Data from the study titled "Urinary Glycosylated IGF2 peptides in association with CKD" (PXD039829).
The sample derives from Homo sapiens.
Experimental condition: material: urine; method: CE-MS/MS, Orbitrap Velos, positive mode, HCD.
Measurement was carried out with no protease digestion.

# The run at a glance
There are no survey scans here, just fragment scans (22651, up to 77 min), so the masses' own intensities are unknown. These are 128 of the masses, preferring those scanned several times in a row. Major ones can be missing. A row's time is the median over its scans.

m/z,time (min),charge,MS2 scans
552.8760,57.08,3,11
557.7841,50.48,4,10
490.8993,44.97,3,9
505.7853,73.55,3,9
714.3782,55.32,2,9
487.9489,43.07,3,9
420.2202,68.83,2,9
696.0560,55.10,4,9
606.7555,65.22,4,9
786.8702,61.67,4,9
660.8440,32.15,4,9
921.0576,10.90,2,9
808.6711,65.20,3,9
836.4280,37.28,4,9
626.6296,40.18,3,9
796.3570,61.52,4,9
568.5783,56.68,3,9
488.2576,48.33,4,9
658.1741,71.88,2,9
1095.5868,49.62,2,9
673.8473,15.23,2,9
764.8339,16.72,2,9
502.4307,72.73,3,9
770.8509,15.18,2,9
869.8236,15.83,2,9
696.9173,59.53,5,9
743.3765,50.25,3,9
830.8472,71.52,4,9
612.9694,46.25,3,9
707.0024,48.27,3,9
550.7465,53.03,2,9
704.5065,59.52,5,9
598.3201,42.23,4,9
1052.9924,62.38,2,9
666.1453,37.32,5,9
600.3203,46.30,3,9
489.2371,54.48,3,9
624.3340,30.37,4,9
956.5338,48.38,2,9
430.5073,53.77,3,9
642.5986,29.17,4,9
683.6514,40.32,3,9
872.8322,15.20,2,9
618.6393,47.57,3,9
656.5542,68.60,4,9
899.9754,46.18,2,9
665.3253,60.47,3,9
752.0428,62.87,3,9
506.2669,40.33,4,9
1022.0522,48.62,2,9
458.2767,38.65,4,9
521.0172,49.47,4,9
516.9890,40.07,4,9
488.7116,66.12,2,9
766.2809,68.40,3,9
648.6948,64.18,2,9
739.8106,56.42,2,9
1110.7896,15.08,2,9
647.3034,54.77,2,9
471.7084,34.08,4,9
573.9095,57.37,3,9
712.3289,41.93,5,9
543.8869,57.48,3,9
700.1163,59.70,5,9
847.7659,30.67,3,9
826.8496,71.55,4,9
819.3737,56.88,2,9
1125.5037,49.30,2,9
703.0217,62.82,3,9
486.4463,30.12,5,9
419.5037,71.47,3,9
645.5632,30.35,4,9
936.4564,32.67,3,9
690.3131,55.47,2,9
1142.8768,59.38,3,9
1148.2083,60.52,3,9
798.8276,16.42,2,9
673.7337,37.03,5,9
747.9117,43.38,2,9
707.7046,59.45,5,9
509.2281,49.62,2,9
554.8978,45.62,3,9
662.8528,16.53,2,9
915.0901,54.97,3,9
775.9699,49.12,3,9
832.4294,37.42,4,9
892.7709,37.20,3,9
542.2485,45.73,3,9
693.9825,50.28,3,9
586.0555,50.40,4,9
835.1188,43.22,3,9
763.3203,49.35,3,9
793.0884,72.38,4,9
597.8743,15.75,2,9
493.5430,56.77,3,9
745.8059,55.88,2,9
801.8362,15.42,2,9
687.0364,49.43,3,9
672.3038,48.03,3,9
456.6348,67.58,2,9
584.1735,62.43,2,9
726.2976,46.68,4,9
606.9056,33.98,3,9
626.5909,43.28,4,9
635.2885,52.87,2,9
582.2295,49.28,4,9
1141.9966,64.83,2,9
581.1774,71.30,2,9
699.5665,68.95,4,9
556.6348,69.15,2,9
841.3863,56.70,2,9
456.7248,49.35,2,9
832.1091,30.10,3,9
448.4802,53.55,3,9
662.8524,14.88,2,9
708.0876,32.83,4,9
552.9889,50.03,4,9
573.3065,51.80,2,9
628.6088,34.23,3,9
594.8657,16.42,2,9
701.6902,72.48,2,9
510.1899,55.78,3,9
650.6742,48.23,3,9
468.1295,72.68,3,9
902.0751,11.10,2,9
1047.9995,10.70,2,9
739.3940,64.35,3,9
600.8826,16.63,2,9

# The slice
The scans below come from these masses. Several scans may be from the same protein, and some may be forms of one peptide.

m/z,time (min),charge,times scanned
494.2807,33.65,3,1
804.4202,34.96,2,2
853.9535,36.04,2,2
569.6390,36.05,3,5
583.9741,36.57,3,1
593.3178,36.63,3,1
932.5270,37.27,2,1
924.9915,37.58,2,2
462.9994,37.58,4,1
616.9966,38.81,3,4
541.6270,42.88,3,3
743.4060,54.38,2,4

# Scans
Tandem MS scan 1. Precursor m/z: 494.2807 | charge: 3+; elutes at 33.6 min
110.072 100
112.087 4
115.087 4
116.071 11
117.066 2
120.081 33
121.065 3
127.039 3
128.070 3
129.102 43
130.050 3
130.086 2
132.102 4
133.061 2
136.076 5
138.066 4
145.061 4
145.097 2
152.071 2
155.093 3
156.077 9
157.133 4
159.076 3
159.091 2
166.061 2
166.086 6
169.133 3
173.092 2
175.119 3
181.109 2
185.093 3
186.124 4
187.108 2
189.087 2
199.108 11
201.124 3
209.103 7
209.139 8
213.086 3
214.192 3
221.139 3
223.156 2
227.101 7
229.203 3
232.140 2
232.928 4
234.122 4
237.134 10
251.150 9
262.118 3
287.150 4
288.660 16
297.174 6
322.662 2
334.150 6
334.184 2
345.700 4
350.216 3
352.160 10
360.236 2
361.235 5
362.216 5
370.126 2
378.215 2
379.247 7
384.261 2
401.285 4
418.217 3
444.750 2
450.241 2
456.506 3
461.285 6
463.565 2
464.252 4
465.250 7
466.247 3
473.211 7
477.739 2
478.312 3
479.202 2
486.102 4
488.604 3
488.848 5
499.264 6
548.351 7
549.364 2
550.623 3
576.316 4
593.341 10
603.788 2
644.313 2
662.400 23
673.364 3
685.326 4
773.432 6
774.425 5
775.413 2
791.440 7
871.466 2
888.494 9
What each peak is: {"110.072": "immonium H", "112.087": "immonium R-NH3", "120.081": "immonium F", "132.102": "y1", "185.093": "internal DP-CO", "199.108": "internal PE-CO", "209.139": "internal HV-CO", "213.086": "internal DP", "214.192": "a2", "223.156": "internal LH-CO", "227.101": "internal PE", "234.122": "internal NF-CO", "237.134": "internal HV", "251.150": "internal LH", "262.118": "internal NF", "288.660": "b5-NH3++", "297.174": "b5++", "345.700": "b6++", "350.216": "internal LHV", "352.160": "internal HVD", "361.235": "b3-H2O", "362.216": "b3-NH3", "379.247": "b3", "384.261": "y3-NH3", "401.285": "y3", "418.217": "internal NFR", "444.750": "y7++", "461.285": "b4-NH3", "478.312": "b4", "488.604": "precursor-NH3+++", "548.351": "y4", "576.316": "b5-NH3", "593.341": "b5", "644.313": "internal PENFR", "662.400": "y5", "673.364": "b6-NH3", "773.432": "y6-H2O", "791.440": "y6", "871.466": "y7-NH3", "888.494": "y7"}
Match: KLHVDPENFRLL, probability 0.99
From: Hemoglobin subunit beta (HBB, P68871) (or a close relative)

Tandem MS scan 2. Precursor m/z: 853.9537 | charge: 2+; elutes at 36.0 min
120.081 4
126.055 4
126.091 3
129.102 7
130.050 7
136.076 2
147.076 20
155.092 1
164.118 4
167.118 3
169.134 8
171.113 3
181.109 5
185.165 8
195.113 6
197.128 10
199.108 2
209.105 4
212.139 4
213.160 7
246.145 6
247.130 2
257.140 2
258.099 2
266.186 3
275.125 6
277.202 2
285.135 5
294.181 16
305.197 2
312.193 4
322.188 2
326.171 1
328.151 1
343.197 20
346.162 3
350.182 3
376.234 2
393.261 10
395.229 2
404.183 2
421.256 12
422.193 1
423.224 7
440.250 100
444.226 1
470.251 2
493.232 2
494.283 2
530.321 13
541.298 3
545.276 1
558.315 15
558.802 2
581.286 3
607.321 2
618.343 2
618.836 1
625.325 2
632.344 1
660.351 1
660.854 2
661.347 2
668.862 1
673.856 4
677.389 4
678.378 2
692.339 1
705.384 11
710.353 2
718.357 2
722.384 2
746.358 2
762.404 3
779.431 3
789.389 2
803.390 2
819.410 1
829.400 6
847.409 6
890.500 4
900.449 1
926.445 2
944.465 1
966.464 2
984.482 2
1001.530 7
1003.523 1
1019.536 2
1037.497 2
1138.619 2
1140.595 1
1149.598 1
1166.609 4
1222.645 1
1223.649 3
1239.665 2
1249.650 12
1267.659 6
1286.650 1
What each peak is: {"120.081": "immonium F", "130.050": "y1-NH3", "147.076": "y1", "167.118": "internal PP-CO", "169.134": "internal PV-CO", "171.113": "internal TP-CO", "181.109": "internal AH-CO", "185.165": "a2", "195.113": "internal PP", "197.128": "internal PV", "199.108": "internal TP", "209.105": "internal AH", "213.160": "b2", "246.145": "y2", "247.130": "internal HH-CO", "257.140": "internal HF-CO", "266.186": "b3-H2O", "275.125": "internal HH", "285.135": "internal HF", "294.181": "internal PPV", "322.188": "internal LAH", "326.171": "y3-NH3", "343.197": "y3", "346.162": "internal AHH", "393.261": "a4", "395.229": "internal TPPV", "421.256": "b4", "422.193": "internal HHF", "423.224": "y4-NH3", "440.250": "y4", "470.251": "internal HFGK", "493.232": "internal AHHF", "530.321": "a5", "541.298": "y5", "558.315": "b5", "625.325": "b11-H2O++", "673.856": "b12-H2O++", "677.389": "a6", "705.384": "b6", "722.384": "b13-H2O++", "762.404": "b7", "890.500": "b8", "1001.530": "b9-H2O", "1019.536": "b9", "1138.619": "a10", "1149.598": "y10", "1166.609": "b10", "1239.665": "a11", "1249.650": "b11-H2O", "1267.659": "b11", "1286.650": "y11"}
Match: VLAHHFGKEFTPPVQ, probability 0.99
From: Hemoglobin subunit beta (HBB, P68871) (or a close relative)

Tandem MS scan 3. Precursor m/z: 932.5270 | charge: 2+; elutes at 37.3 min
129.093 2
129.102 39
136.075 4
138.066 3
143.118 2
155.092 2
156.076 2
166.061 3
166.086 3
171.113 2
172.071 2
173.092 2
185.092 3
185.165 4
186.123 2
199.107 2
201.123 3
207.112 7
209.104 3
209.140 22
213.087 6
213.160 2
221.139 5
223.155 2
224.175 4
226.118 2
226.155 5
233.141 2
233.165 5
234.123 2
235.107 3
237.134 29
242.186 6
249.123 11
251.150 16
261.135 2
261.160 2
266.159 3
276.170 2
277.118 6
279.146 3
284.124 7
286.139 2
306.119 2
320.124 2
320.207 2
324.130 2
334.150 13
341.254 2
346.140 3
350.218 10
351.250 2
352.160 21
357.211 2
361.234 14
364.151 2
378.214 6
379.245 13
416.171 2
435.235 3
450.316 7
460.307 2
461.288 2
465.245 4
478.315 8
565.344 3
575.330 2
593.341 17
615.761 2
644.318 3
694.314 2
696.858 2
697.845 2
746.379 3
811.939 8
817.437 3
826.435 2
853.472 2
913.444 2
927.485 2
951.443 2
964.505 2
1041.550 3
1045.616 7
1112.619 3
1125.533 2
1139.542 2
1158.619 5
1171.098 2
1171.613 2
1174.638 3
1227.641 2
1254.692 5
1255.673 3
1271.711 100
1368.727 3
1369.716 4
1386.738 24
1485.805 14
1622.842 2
Against scan 1, the neutral mass is about 383.22 Da heavier. Shared peaks include scan 1's b3, b4 and b5. Shifted by that mass: that scan's y5 to 1045.616 (y9 here), y7 to 1271.711 (y11 here).
What each peak is: {"143.118": "internal LG-CO", "171.113": "internal LG", "172.071": "internal GN", "185.092": "internal DP-CO", "209.140": "internal HV-CO", "213.087": "internal DP", "213.160": "y2-H2O", "223.155": "internal LH-CO", "224.175": "b2-H2O", "237.134": "internal HV", "242.186": "b2", "251.150": "internal LH", "350.218": "internal LHV", "351.250": "a3", "352.160": "internal HVD", "361.234": "b3-H2O", "379.245": "b3", "450.316": "a4", "460.307": "b4-H2O", "461.288": "b4-NH3", "465.245": "internal LHVD", "478.315": "b4", "565.344": "a5", "575.330": "b5-H2O", "593.341": "b5", "644.318": "internal PENFR", "811.939": "y14++", "817.437": "b14++", "1045.616": "y9", "1254.692": "y11-NH3", "1271.711": "y11", "1368.727": "y12-H2O", "1369.716": "y12-NH3", "1386.738": "y12", "1485.805": "y13"}
Match: KLHVDPENFRLLGNVL, probability 0.90
From: Hemoglobin subunit beta (HBB, P68871) (or a close relative)

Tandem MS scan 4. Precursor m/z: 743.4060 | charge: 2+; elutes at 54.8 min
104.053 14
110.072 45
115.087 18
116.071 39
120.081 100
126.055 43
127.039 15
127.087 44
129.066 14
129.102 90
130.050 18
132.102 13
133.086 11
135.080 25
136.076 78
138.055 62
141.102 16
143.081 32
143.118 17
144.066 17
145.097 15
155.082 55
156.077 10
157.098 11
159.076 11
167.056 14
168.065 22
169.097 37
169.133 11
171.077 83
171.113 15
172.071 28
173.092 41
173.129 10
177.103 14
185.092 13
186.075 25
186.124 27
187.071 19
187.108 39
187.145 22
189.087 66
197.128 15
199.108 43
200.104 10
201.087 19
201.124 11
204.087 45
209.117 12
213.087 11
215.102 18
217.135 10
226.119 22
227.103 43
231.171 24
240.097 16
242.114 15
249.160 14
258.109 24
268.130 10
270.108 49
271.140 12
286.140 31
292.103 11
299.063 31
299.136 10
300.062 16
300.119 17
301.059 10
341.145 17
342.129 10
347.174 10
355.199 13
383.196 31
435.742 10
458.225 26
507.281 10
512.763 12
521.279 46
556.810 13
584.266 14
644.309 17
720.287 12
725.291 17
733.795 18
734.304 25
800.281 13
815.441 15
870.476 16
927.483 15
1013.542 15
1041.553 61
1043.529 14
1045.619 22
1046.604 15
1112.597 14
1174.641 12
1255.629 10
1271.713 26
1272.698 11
Against scan 3, the neutral mass is about 378.24 Da lighter. Recurring here: that scan's y9 and y11. Moved by the same mass: that scan's b5 to 215.102 (b2 here).
What each peak is: {"120.081": "immonium F", "132.102": "y1", "187.108": "a2", "215.102": "b2", "231.171": "y2", "1045.619": "y9", "1255.629": "b11", "1271.713": "y11"}
Match: VDPENFRLLGNVL, probability 0.90
From: Hemoglobin subunit beta (HBB, P68871) (or a close relative)

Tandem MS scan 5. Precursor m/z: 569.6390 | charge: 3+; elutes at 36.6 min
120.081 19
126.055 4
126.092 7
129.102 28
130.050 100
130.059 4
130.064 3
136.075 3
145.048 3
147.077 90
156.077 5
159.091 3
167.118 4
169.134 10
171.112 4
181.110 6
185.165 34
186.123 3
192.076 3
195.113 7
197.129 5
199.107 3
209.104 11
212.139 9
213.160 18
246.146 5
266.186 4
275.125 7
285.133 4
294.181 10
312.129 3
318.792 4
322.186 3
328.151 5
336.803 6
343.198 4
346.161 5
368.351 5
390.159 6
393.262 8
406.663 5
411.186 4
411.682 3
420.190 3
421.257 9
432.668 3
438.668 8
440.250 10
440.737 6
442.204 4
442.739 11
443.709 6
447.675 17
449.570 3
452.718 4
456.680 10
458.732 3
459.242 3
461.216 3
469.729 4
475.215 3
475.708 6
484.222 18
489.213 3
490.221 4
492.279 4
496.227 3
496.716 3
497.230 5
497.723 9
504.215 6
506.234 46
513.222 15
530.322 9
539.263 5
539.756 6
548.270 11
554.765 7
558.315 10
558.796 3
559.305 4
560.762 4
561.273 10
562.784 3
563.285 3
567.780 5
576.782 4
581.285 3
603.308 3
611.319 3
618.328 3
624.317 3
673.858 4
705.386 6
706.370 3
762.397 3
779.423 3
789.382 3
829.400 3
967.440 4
Same neutral mass as scan 2, in a different charge state. Recurring here: scan 2's b2, b4, b5, b6, y1, y2, y3 and y4.
What each peak is: {"120.081": "immonium F", "130.050": "y1-NH3", "147.077": "y1", "185.165": "a2", "213.160": "b2", "246.146": "y2", "266.186": "b3-H2O", "294.181": "internal PPV", "322.186": "internal LAH", "343.198": "y3", "346.161": "internal AHH", "393.262": "a4", "421.257": "b4", "440.250": "y4", "530.322": "a5", "558.315": "b5", "673.858": "b12-H2O++", "705.386": "b6"}
Match: VLAHHFGKEFTPPVQ, probability 0.99
From: Hemoglobin subunit beta (HBB, P68871) (or a close relative)

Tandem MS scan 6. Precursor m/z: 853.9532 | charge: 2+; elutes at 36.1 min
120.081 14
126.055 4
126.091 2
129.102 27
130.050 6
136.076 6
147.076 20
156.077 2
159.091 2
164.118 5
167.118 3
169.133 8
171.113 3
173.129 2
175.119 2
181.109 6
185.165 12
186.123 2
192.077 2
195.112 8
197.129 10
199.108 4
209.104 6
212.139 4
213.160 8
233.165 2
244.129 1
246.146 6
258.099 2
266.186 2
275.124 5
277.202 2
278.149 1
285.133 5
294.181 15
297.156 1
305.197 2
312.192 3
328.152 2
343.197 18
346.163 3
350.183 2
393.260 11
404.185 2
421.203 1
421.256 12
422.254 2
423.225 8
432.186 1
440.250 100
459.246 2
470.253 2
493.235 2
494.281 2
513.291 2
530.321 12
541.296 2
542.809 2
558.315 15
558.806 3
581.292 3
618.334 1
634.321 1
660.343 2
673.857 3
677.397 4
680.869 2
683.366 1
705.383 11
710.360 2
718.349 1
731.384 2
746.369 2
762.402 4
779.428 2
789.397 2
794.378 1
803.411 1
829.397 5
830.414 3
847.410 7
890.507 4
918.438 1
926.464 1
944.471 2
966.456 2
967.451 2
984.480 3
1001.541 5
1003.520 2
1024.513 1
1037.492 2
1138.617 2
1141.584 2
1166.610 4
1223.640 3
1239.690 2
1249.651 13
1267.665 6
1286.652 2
The same precursor as scan 2 and at about the same time. The peaks in common include scan 2's b10, b11, y1, y2, y3, y4, y5 and y11.
What each peak is: {"120.081": "immonium F", "130.050": "y1-NH3", "147.076": "y1", "167.118": "internal PP-CO", "169.133": "internal PV-CO", "171.113": "internal TP-CO", "181.109": "internal AH-CO", "185.165": "a2", "186.123": "internal GK", "195.112": "internal PP", "197.129": "internal PV", "199.108": "internal TP", "209.104": "internal AH", "213.160": "b2", "246.146": "y2", "266.186": "b3-H2O", "275.124": "internal HH", "285.133": "internal HF", "294.181": "internal PPV", "343.197": "y3", "346.163": "internal AHH", "393.260": "a4", "421.256": "b4", "423.225": "y4-NH3", "440.250": "y4", "459.246": "internal LAHH", "470.253": "internal HFGK", "530.321": "a5", "541.296": "y5", "558.315": "b5", "673.857": "b12-H2O++", "705.383": "b6", "731.384": "b13++", "762.402": "b7", "890.507": "b8", "1001.541": "b9-H2O", "1138.617": "a10", "1166.610": "b10", "1249.651": "b11-H2O", "1267.665": "b11", "1286.652": "y11"}
Match: VLAHHFGKEFTPPVQ, probability 0.99
From: Hemoglobin subunit beta (HBB, P68871) (or a close relative)

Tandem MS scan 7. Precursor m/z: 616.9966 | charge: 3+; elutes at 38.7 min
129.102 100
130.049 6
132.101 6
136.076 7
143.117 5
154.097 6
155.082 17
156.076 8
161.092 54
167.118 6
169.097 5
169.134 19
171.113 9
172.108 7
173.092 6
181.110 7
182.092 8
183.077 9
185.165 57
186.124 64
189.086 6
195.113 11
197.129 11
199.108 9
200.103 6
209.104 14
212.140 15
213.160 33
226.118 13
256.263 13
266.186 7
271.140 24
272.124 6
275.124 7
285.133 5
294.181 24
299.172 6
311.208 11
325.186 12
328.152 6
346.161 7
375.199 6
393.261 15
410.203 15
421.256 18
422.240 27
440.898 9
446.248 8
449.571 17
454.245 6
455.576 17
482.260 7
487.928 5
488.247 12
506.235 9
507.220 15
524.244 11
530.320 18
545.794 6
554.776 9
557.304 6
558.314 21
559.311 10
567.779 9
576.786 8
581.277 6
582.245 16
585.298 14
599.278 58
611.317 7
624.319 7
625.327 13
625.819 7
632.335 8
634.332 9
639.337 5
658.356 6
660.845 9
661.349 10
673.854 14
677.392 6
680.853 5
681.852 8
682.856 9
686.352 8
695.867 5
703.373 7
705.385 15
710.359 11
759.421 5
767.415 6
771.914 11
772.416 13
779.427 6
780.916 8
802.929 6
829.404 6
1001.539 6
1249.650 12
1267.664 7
Compared with scan 5, the neutral mass is about 142.07 Da heavier. Shared peaks include that scan's b2, b4, b5 and b6.
What each peak is: {"161.092": "y2", "185.165": "a2", "213.160": "b2", "266.186": "b3-H2O", "271.140": "y3-H2O", "272.124": "y3-NH3", "294.181": "internal PPV", "299.172": "internal VQA", "325.186": "internal PVQ", "346.161": "internal AHH", "393.261": "a4", "421.256": "b4", "422.240": "internal PPVQ", "530.320": "a5", "558.314": "b5", "611.317": "precursor-NH3+++", "625.327": "b11-H2O++", "625.819": "b11-NH3++", "634.332": "b11++", "673.854": "b12-H2O++", "677.392": "a6", "682.856": "b12++", "705.385": "b6", "771.914": "b14-H2O++", "772.416": "b14-H2O++ isotope", "780.916": "b14++", "1001.539": "b9-H2O", "1249.650": "b11-H2O", "1267.664": "b11"}
Match: VLAHHFGKEFTPPVQAA, probability 0.99
From: Hemoglobin subunit beta (HBB, P68871) (or a close relative)

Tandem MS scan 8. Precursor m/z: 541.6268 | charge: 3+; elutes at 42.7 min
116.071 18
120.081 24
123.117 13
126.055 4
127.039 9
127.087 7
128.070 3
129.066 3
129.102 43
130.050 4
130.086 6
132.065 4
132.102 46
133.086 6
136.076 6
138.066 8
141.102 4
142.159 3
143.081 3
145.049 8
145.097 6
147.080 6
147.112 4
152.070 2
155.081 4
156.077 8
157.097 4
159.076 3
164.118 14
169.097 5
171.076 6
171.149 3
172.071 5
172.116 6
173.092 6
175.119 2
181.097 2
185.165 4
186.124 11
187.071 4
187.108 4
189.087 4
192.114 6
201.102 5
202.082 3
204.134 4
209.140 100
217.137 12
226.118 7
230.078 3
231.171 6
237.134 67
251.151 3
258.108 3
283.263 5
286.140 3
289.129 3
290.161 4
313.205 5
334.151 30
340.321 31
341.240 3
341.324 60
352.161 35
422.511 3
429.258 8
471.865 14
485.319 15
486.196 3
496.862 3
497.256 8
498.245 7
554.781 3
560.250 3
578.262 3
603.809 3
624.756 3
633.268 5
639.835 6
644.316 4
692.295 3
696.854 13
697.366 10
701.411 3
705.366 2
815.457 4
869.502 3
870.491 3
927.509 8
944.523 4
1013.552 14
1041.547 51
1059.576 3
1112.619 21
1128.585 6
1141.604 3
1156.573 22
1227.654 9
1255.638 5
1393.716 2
Against scan 4, this peptide measures about 137.06 Da heavier. Shared peaks include scan 4's y1 and y2. Moved by the same mass: that scan's b2 to 352.161 (b3 here).
What each peak is: {"120.081": "immonium F", "132.102": "y1", "209.140": "a2", "231.171": "y2", "237.134": "b2", "334.151": "b3-H2O", "352.161": "b3", "554.781": "b9++", "560.250": "b5-H2O", "578.262": "b5", "639.835": "b11++", "644.316": "internal PENFR", "692.295": "b6", "696.854": "b12++"}
Match: HVDPENFRLLGNVL, probability 0.99
From: Hemoglobin subunit beta (HBB, P68871) (or a close relative)

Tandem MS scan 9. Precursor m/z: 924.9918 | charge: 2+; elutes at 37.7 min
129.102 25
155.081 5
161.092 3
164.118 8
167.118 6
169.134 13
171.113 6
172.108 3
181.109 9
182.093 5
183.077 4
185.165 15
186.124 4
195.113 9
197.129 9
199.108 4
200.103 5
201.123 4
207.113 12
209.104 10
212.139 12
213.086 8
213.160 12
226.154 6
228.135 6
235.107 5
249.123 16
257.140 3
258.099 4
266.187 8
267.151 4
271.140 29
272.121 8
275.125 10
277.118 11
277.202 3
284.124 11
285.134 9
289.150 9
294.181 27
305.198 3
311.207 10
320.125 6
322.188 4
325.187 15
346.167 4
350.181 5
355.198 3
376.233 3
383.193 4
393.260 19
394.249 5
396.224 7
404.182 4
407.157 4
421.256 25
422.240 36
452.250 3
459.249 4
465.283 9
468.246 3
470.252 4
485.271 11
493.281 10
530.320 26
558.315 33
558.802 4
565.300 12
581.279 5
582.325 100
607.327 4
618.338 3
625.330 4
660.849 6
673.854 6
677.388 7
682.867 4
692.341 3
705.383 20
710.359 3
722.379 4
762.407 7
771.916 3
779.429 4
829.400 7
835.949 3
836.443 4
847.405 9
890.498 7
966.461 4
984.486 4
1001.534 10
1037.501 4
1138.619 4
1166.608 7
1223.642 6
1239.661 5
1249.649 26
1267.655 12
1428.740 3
The same neutral mass as scan 7, in a different charge state. Recurring here: scan 7's b2, b4, b5, b6, b11 and y2.
What each peak is: {"161.092": "y2", "185.165": "a2", "213.160": "b2", "266.187": "b3-H2O", "271.140": "y3-H2O", "272.121": "y3-NH3", "289.150": "y3", "294.181": "internal PPV", "322.188": "internal LAH", "325.187": "internal PVQ", "393.260": "a4", "396.224": "internal PVQA", "421.256": "b4", "422.240": "internal PPVQ", "459.249": "internal LAHH", "468.246": "y5-NH3", "470.252": "internal HFGK", "485.271": "y5", "493.281": "internal PPVQA", "530.320": "a5", "558.315": "b5", "565.300": "y6-NH3", "582.325": "y6", "625.330": "b11-H2O++", "673.854": "b12-H2O++", "677.388": "a6", "705.383": "b6", "722.379": "b13-H2O++", "762.407": "b7", "771.916": "b14-H2O++", "835.949": "b15-H2O++", "836.443": "b15-NH3++", "890.498": "b8", "1001.534": "b9-H2O", "1138.619": "a10", "1166.608": "b10", "1239.661": "a11", "1249.649": "b11-H2O", "1267.655": "b11"}
Match: VLAHHFGKEFTPPVQAA, probability 0.99
From: Hemoglobin subunit beta (HBB, P68871) (or a close relative)

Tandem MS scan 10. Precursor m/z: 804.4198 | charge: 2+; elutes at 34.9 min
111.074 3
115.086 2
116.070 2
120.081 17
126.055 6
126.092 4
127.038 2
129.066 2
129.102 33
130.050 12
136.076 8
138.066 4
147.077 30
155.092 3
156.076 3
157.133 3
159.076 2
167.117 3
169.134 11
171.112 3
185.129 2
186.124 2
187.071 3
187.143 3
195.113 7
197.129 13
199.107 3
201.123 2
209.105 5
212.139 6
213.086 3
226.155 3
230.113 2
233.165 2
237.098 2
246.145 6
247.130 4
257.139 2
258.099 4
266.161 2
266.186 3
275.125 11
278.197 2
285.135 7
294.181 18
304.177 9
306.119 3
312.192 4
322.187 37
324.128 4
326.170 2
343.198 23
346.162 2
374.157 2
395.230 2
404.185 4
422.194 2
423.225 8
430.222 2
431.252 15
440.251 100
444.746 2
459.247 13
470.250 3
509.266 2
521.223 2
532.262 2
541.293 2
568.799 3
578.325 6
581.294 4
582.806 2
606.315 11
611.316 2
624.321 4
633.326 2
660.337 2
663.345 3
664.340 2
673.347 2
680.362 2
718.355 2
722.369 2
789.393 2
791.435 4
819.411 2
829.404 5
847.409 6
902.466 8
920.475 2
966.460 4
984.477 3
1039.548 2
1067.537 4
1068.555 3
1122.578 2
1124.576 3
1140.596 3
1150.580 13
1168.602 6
Relative to scan 6, the neutral mass is about 99.07 Da lighter. The peaks in common include scan 6's y1, y2, y3, y4 and y5. Moved by the same mass: scan 6's b4 to 322.187 (b3 here), b5 to 459.247 (b4 here), b6 to 606.315 (b5 here), b8 to 791.435 (b7 here), b10 to 1067.537 (b9 here).
What each peak is: {"120.081": "immonium F", "129.066": "y1-H2O", "130.050": "y1-NH3", "147.077": "y1", "157.133": "a2", "167.117": "b2-H2O", "169.134": "internal PV-CO", "171.112": "internal TP-CO", "185.129": "b2", "186.124": "internal GK", "195.113": "internal PP", "197.129": "internal PV", "199.107": "internal TP", "209.105": "internal AH", "246.145": "y2", "247.130": "internal HH-CO", "257.139": "internal HF-CO", "275.125": "internal HH", "285.135": "internal HF", "294.181": "internal PPV", "304.177": "b3-H2O", "322.187": "b3", "326.170": "y3-NH3", "343.198": "y3", "346.162": "internal AHH", "395.230": "internal TPPV", "422.194": "internal HHF", "423.225": "y4-NH3", "431.252": "a4", "440.251": "y4", "459.247": "b4", "470.250": "internal HFGK", "541.293": "y5", "578.325": "a5", "606.315": "b5", "624.321": "b11-H2O++", "633.326": "b11++", "791.435": "b7", "902.466": "b8-H2O", "920.475": "b8", "1039.548": "a9", "1067.537": "b9", "1150.580": "b10-H2O"}
Match: LAHHFGKEFTPPVQ, probability 0.99
From: Hemoglobin subunit beta (HBB, P68871) (or a close relative)

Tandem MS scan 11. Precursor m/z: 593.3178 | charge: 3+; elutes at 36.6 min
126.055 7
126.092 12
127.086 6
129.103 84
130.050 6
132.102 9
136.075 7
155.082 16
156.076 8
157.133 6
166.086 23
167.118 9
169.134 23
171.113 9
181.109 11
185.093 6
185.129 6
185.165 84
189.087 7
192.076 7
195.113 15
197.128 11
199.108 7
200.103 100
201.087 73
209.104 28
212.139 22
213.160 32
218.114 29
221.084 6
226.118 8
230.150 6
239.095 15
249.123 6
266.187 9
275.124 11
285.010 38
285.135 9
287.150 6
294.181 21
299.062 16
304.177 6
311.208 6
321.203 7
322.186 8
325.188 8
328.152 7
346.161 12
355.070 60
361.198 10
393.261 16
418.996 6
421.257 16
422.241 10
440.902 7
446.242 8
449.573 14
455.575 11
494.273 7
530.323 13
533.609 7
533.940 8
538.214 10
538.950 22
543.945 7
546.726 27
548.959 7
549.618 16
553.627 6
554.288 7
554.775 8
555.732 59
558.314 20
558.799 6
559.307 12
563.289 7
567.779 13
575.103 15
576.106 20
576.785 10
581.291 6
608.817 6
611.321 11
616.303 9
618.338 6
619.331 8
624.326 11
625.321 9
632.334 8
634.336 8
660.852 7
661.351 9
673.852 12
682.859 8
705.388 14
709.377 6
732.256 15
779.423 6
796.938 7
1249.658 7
Compared with scan 7, the neutral mass is about 71.04 Da lighter. Shared peaks include scan 7's b2, b4, b5, b6, b11++ and b12++.
What each peak is: {"185.165": "a2", "200.103": "y2-H2O", "201.087": "y2-NH3", "213.160": "b2", "218.114": "y2", "266.187": "b3-H2O", "294.181": "internal PPV", "322.186": "internal LAH", "325.188": "internal PVQ", "346.161": "internal AHH", "393.261": "a4", "421.257": "b4", "422.241": "internal PPVQ", "530.323": "a5", "558.314": "b5", "625.321": "b11-H2O++", "634.336": "b11++", "673.852": "b12-H2O++", "682.859": "b12++", "705.388": "b6", "1249.658": "b11-H2O"}
Match: VLAHHFGKEFTPPVQA, probability 0.90
From: Hemoglobin subunit beta (HBB, P68871) (or a close relative)

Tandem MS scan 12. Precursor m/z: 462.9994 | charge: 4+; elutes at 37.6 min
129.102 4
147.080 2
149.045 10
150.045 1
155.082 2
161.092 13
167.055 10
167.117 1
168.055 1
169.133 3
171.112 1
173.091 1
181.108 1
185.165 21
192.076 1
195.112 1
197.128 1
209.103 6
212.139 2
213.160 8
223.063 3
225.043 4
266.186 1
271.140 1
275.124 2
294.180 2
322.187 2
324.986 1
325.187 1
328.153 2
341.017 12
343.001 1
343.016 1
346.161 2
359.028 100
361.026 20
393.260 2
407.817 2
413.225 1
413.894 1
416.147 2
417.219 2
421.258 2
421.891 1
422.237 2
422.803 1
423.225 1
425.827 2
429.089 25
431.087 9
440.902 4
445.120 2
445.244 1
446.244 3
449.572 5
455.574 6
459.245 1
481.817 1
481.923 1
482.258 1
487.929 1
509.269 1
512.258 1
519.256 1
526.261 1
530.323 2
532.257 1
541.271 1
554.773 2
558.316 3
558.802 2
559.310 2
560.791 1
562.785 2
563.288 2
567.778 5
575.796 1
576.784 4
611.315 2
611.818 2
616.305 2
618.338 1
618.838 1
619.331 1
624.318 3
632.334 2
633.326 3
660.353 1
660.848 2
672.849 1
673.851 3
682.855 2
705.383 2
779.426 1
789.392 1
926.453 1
The same neutral mass as scan 7, at another charge. Recurring here: scan 7's b2, b4, b5, b6, b12++ and y2.
What each peak is: {"161.092": "y2", "185.165": "a2", "213.160": "b2", "266.186": "b3-H2O", "271.140": "y3-H2O", "393.260": "a4", "421.258": "b4", "423.225": "b11+++", "455.574": "b12+++", "487.929": "b13+++", "530.323": "a5", "558.316": "b5", "673.851": "b12-H2O++", "682.855": "b12++", "705.383": "b6"}
Match: VLAHHFGKEFTPPVQAA, probability 0.99
From: Hemoglobin subunit beta (HBB, P68871) (or a close relative)

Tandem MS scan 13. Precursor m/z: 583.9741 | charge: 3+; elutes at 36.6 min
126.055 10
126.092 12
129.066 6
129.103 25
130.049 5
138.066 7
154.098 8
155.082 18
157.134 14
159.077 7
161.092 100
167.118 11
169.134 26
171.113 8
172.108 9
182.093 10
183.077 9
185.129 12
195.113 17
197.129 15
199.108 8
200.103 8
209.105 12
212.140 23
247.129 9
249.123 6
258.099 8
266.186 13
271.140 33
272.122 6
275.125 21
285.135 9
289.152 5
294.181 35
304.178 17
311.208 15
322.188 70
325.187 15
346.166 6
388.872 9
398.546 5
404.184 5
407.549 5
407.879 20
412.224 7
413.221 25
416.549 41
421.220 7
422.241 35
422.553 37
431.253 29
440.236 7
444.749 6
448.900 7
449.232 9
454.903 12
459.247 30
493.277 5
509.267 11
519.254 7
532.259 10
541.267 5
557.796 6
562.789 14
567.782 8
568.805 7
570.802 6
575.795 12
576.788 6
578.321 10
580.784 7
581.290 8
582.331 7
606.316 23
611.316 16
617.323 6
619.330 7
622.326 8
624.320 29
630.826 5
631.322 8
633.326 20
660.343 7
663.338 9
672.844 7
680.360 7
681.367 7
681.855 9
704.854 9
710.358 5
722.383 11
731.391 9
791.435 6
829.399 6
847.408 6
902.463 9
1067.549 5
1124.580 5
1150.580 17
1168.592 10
Compared with scan 7, this peptide measures about 99.07 Da lighter. The peaks in common include scan 7's y2. Shifted by that mass, divided by the ion's charge: that scan's b4 to 322.188 (b3 here), b5 to 459.247 (b4 here), b6 to 606.316 (b5 here), b11 to 1168.592 (b10 here), b12++ to 633.326 (b11++ here).
What each peak is: {"157.134": "a2", "161.092": "y2", "167.118": "b2-H2O", "185.129": "b2", "271.140": "y3-H2O", "272.122": "y3-NH3", "289.152": "y3", "294.181": "internal PPV", "304.178": "b3-H2O", "322.188": "b3", "325.187": "internal PVQ", "346.166": "internal AHH", "422.241": "internal PPVQ", "431.253": "a4", "459.247": "b4", "493.277": "internal PPVQA", "575.795": "b10-H2O++", "578.321": "a5", "582.331": "y6", "606.316": "b5", "624.320": "b11-H2O++", "633.326": "b11++", "663.338": "b6", "672.844": "b12-H2O++", "681.855": "b12++", "722.383": "b13-H2O++", "731.391": "b13++", "791.435": "b7", "902.463": "b8-H2O", "1067.549": "b9", "1150.580": "b10-H2O", "1168.592": "b10"}
Match: LAHHFGKEFTPPVQAA, probability 0.99
From: Hemoglobin subunit beta (HBB, P68871) (or a close relative)

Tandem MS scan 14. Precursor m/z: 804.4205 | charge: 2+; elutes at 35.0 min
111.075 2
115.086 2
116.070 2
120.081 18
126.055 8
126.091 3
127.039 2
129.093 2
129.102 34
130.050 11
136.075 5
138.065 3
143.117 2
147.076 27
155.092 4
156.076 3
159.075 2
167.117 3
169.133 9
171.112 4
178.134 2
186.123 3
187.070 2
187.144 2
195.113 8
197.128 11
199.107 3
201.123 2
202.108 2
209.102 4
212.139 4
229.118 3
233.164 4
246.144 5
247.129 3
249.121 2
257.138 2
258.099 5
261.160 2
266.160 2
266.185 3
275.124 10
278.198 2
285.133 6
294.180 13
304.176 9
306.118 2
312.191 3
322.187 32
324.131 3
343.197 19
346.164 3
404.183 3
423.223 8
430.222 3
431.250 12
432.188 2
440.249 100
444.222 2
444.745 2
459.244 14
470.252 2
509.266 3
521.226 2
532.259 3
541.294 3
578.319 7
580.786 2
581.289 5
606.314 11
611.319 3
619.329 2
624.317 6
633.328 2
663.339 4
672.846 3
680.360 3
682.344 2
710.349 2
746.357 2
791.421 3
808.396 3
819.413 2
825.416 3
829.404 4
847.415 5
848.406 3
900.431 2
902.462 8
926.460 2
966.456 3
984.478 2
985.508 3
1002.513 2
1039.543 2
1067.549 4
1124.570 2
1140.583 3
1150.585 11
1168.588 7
Same precursor as scan 10 and at about the same time. Shared peaks include that scan's b7, b9, b11++, y1, y2, y3, y4 and y5.
What each peak is: {"120.081": "immonium F", "130.050": "y1-NH3", "147.076": "y1", "167.117": "b2-H2O", "169.133": "internal PV-CO", "171.112": "internal TP-CO", "186.123": "internal GK", "195.113": "internal PP", "197.128": "internal PV", "199.107": "internal TP", "209.102": "internal AH", "229.118": "y2-NH3", "246.144": "y2", "247.129": "internal HH-CO", "249.121": "internal FT", "257.138": "internal HF-CO", "275.124": "internal HH", "285.133": "internal HF", "294.180": "internal PPV", "304.176": "b3-H2O", "322.187": "b3", "343.197": "y3", "346.164": "internal AHH", "423.223": "y4-NH3", "431.250": "a4", "440.249": "y4", "459.244": "b4", "470.252": "internal HFGK", "541.294": "y5", "578.319": "a5", "606.314": "b5", "624.317": "b11-H2O++", "633.328": "b11++", "663.339": "b6", "672.846": "b12-H2O++", "791.421": "b7", "902.462": "b8-H2O", "985.508": "y9-NH3", "1002.513": "y9", "1039.543": "a9", "1067.549": "b9", "1150.585": "b10-H2O", "1168.588": "b10"}
Match: LAHHFGKEFTPPVQ, probability 0.99
From: Hemoglobin subunit beta (HBB, P68871) (or a close relative)

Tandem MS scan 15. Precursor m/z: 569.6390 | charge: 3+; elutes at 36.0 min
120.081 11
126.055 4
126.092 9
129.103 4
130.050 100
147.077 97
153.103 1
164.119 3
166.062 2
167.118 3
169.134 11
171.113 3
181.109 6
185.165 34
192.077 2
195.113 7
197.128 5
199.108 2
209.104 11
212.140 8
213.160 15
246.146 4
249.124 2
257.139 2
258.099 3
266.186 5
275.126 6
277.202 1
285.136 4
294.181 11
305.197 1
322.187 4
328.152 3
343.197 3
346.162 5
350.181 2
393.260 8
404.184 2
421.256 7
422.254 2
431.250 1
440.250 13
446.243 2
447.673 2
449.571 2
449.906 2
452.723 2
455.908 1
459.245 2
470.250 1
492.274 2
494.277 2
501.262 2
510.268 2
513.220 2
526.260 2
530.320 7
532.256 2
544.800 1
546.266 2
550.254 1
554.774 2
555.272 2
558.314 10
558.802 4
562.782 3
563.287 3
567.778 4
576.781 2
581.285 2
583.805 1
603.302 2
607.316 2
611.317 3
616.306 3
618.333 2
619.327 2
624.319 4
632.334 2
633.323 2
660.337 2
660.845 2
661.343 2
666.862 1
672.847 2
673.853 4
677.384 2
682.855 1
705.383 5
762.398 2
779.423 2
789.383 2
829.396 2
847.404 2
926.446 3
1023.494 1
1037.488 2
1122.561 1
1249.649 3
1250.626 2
The same precursor as scan 5. Shared peaks include scan 5's b2, b4, b5, b6, y1, y2, y3 and y4.
What each peak is: {"120.081": "immonium F", "130.050": "y1-NH3", "147.077": "y1", "167.118": "internal PP-CO", "169.134": "internal PV-CO", "171.113": "internal TP-CO", "181.109": "internal AH-CO", "185.165": "a2", "195.113": "internal PP", "197.128": "internal PV", "199.108": "internal TP", "209.104": "internal AH", "213.160": "b2", "246.146": "y2", "249.124": "internal FT", "257.139": "internal HF-CO", "266.186": "b3-H2O", "275.126": "internal HH", "285.136": "internal HF", "294.181": "internal PPV", "322.187": "internal LAH", "343.197": "y3", "346.162": "internal AHH", "393.260": "a4", "421.256": "b4", "440.250": "y4", "459.245": "internal LAHH", "470.250": "internal HFGK", "530.320": "a5", "558.314": "b5", "583.805": "b10++", "673.853": "b12-H2O++", "677.384": "a6", "682.855": "b12++", "705.383": "b6", "762.398": "b7", "1249.649": "b11-H2O", "1250.626": "b11-NH3"}
Match: VLAHHFGKEFTPPVQ, probability 0.99
From: Hemoglobin subunit beta (HBB, P68871) (or a close relative)

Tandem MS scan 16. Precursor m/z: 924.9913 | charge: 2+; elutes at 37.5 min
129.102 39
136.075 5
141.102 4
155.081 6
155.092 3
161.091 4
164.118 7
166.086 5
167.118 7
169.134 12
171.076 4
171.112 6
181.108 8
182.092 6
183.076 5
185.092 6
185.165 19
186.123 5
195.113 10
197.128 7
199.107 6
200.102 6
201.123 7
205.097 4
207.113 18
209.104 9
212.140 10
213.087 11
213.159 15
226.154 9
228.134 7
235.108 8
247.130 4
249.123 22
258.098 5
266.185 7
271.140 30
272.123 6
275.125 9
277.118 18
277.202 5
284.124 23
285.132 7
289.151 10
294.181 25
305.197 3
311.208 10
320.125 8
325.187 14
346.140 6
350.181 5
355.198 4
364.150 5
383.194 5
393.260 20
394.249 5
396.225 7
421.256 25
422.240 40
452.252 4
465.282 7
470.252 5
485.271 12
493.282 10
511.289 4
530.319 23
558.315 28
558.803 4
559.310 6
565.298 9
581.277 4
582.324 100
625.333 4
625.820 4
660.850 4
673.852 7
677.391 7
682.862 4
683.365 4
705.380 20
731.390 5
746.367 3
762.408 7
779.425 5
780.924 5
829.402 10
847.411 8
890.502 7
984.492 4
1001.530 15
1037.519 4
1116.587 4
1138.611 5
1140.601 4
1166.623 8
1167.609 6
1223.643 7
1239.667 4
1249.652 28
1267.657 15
The same neutral mass as scan 7, in a different charge state. Shared peaks include scan 7's b2, b4, b5, b6, b11, b12++, b14++ and y2.
What each peak is: {"161.091": "y2", "185.165": "a2", "213.159": "b2", "266.185": "b3-H2O", "271.140": "y3-H2O", "272.123": "y3-NH3", "289.151": "y3", "294.181": "internal PPV", "325.187": "internal PVQ", "393.260": "a4", "396.225": "internal PVQA", "421.256": "b4", "422.240": "internal PPVQ", "470.252": "internal HFGK", "485.271": "y5", "530.319": "a5", "558.315": "b5", "565.298": "y6-NH3", "582.324": "y6", "625.333": "b11-H2O++", "625.820": "b11-NH3++", "673.852": "b12-H2O++", "677.391": "a6", "682.862": "b12++", "683.365": "y7", "705.380": "b6", "731.390": "b13++", "762.408": "b7", "780.924": "b14++", "890.502": "b8", "1001.530": "b9-H2O", "1138.611": "a10", "1166.623": "b10", "1239.667": "a11", "1249.652": "b11-H2O", "1267.657": "b11"}
Match: VLAHHFGKEFTPPVQAA, probability 0.99
From: Hemoglobin subunit beta (HBB, P68871) (or a close relative)

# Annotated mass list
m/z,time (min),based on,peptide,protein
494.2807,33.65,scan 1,KLHVDPENFRLL,HBB (or a close relative)
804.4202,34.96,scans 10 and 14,LAHHFGKEFTPPVQ,HBB (or a close relative)
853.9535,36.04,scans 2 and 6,VLAHHFGKEFTPPVQ,HBB (or a close relative)
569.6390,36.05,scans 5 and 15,VLAHHFGKEFTPPVQ,HBB (or a close relative)
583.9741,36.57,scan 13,LAHHFGKEFTPPVQAA,HBB (or a close relative)
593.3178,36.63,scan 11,VLAHHFGKEFTPPVQA,HBB (or a close relative)
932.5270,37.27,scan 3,KLHVDPENFRLLGNVL,HBB (or a close relative)
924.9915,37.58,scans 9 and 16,VLAHHFGKEFTPPVQAA,HBB (or a close relative)
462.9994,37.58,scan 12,VLAHHFGKEFTPPVQAA,HBB (or a close relative)
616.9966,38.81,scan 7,VLAHHFGKEFTPPVQAA,HBB (or a close relative)
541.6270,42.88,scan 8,HVDPENFRLLGNVL,HBB (or a close relative)
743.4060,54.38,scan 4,VDPENFRLLGNVL,HBB (or a close relative)

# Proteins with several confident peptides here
- Scans 1, 2, 3, 4, 5, 6, 7, 8, 9, 10, 11, 12, 13, 14, 15 and 16: 9 peptides of Hemoglobin subunit beta (HBB, P68871). These scans cover residues 96-111 and 114-130 of its 147 residues. 4 of the peptides could also come from a close relative.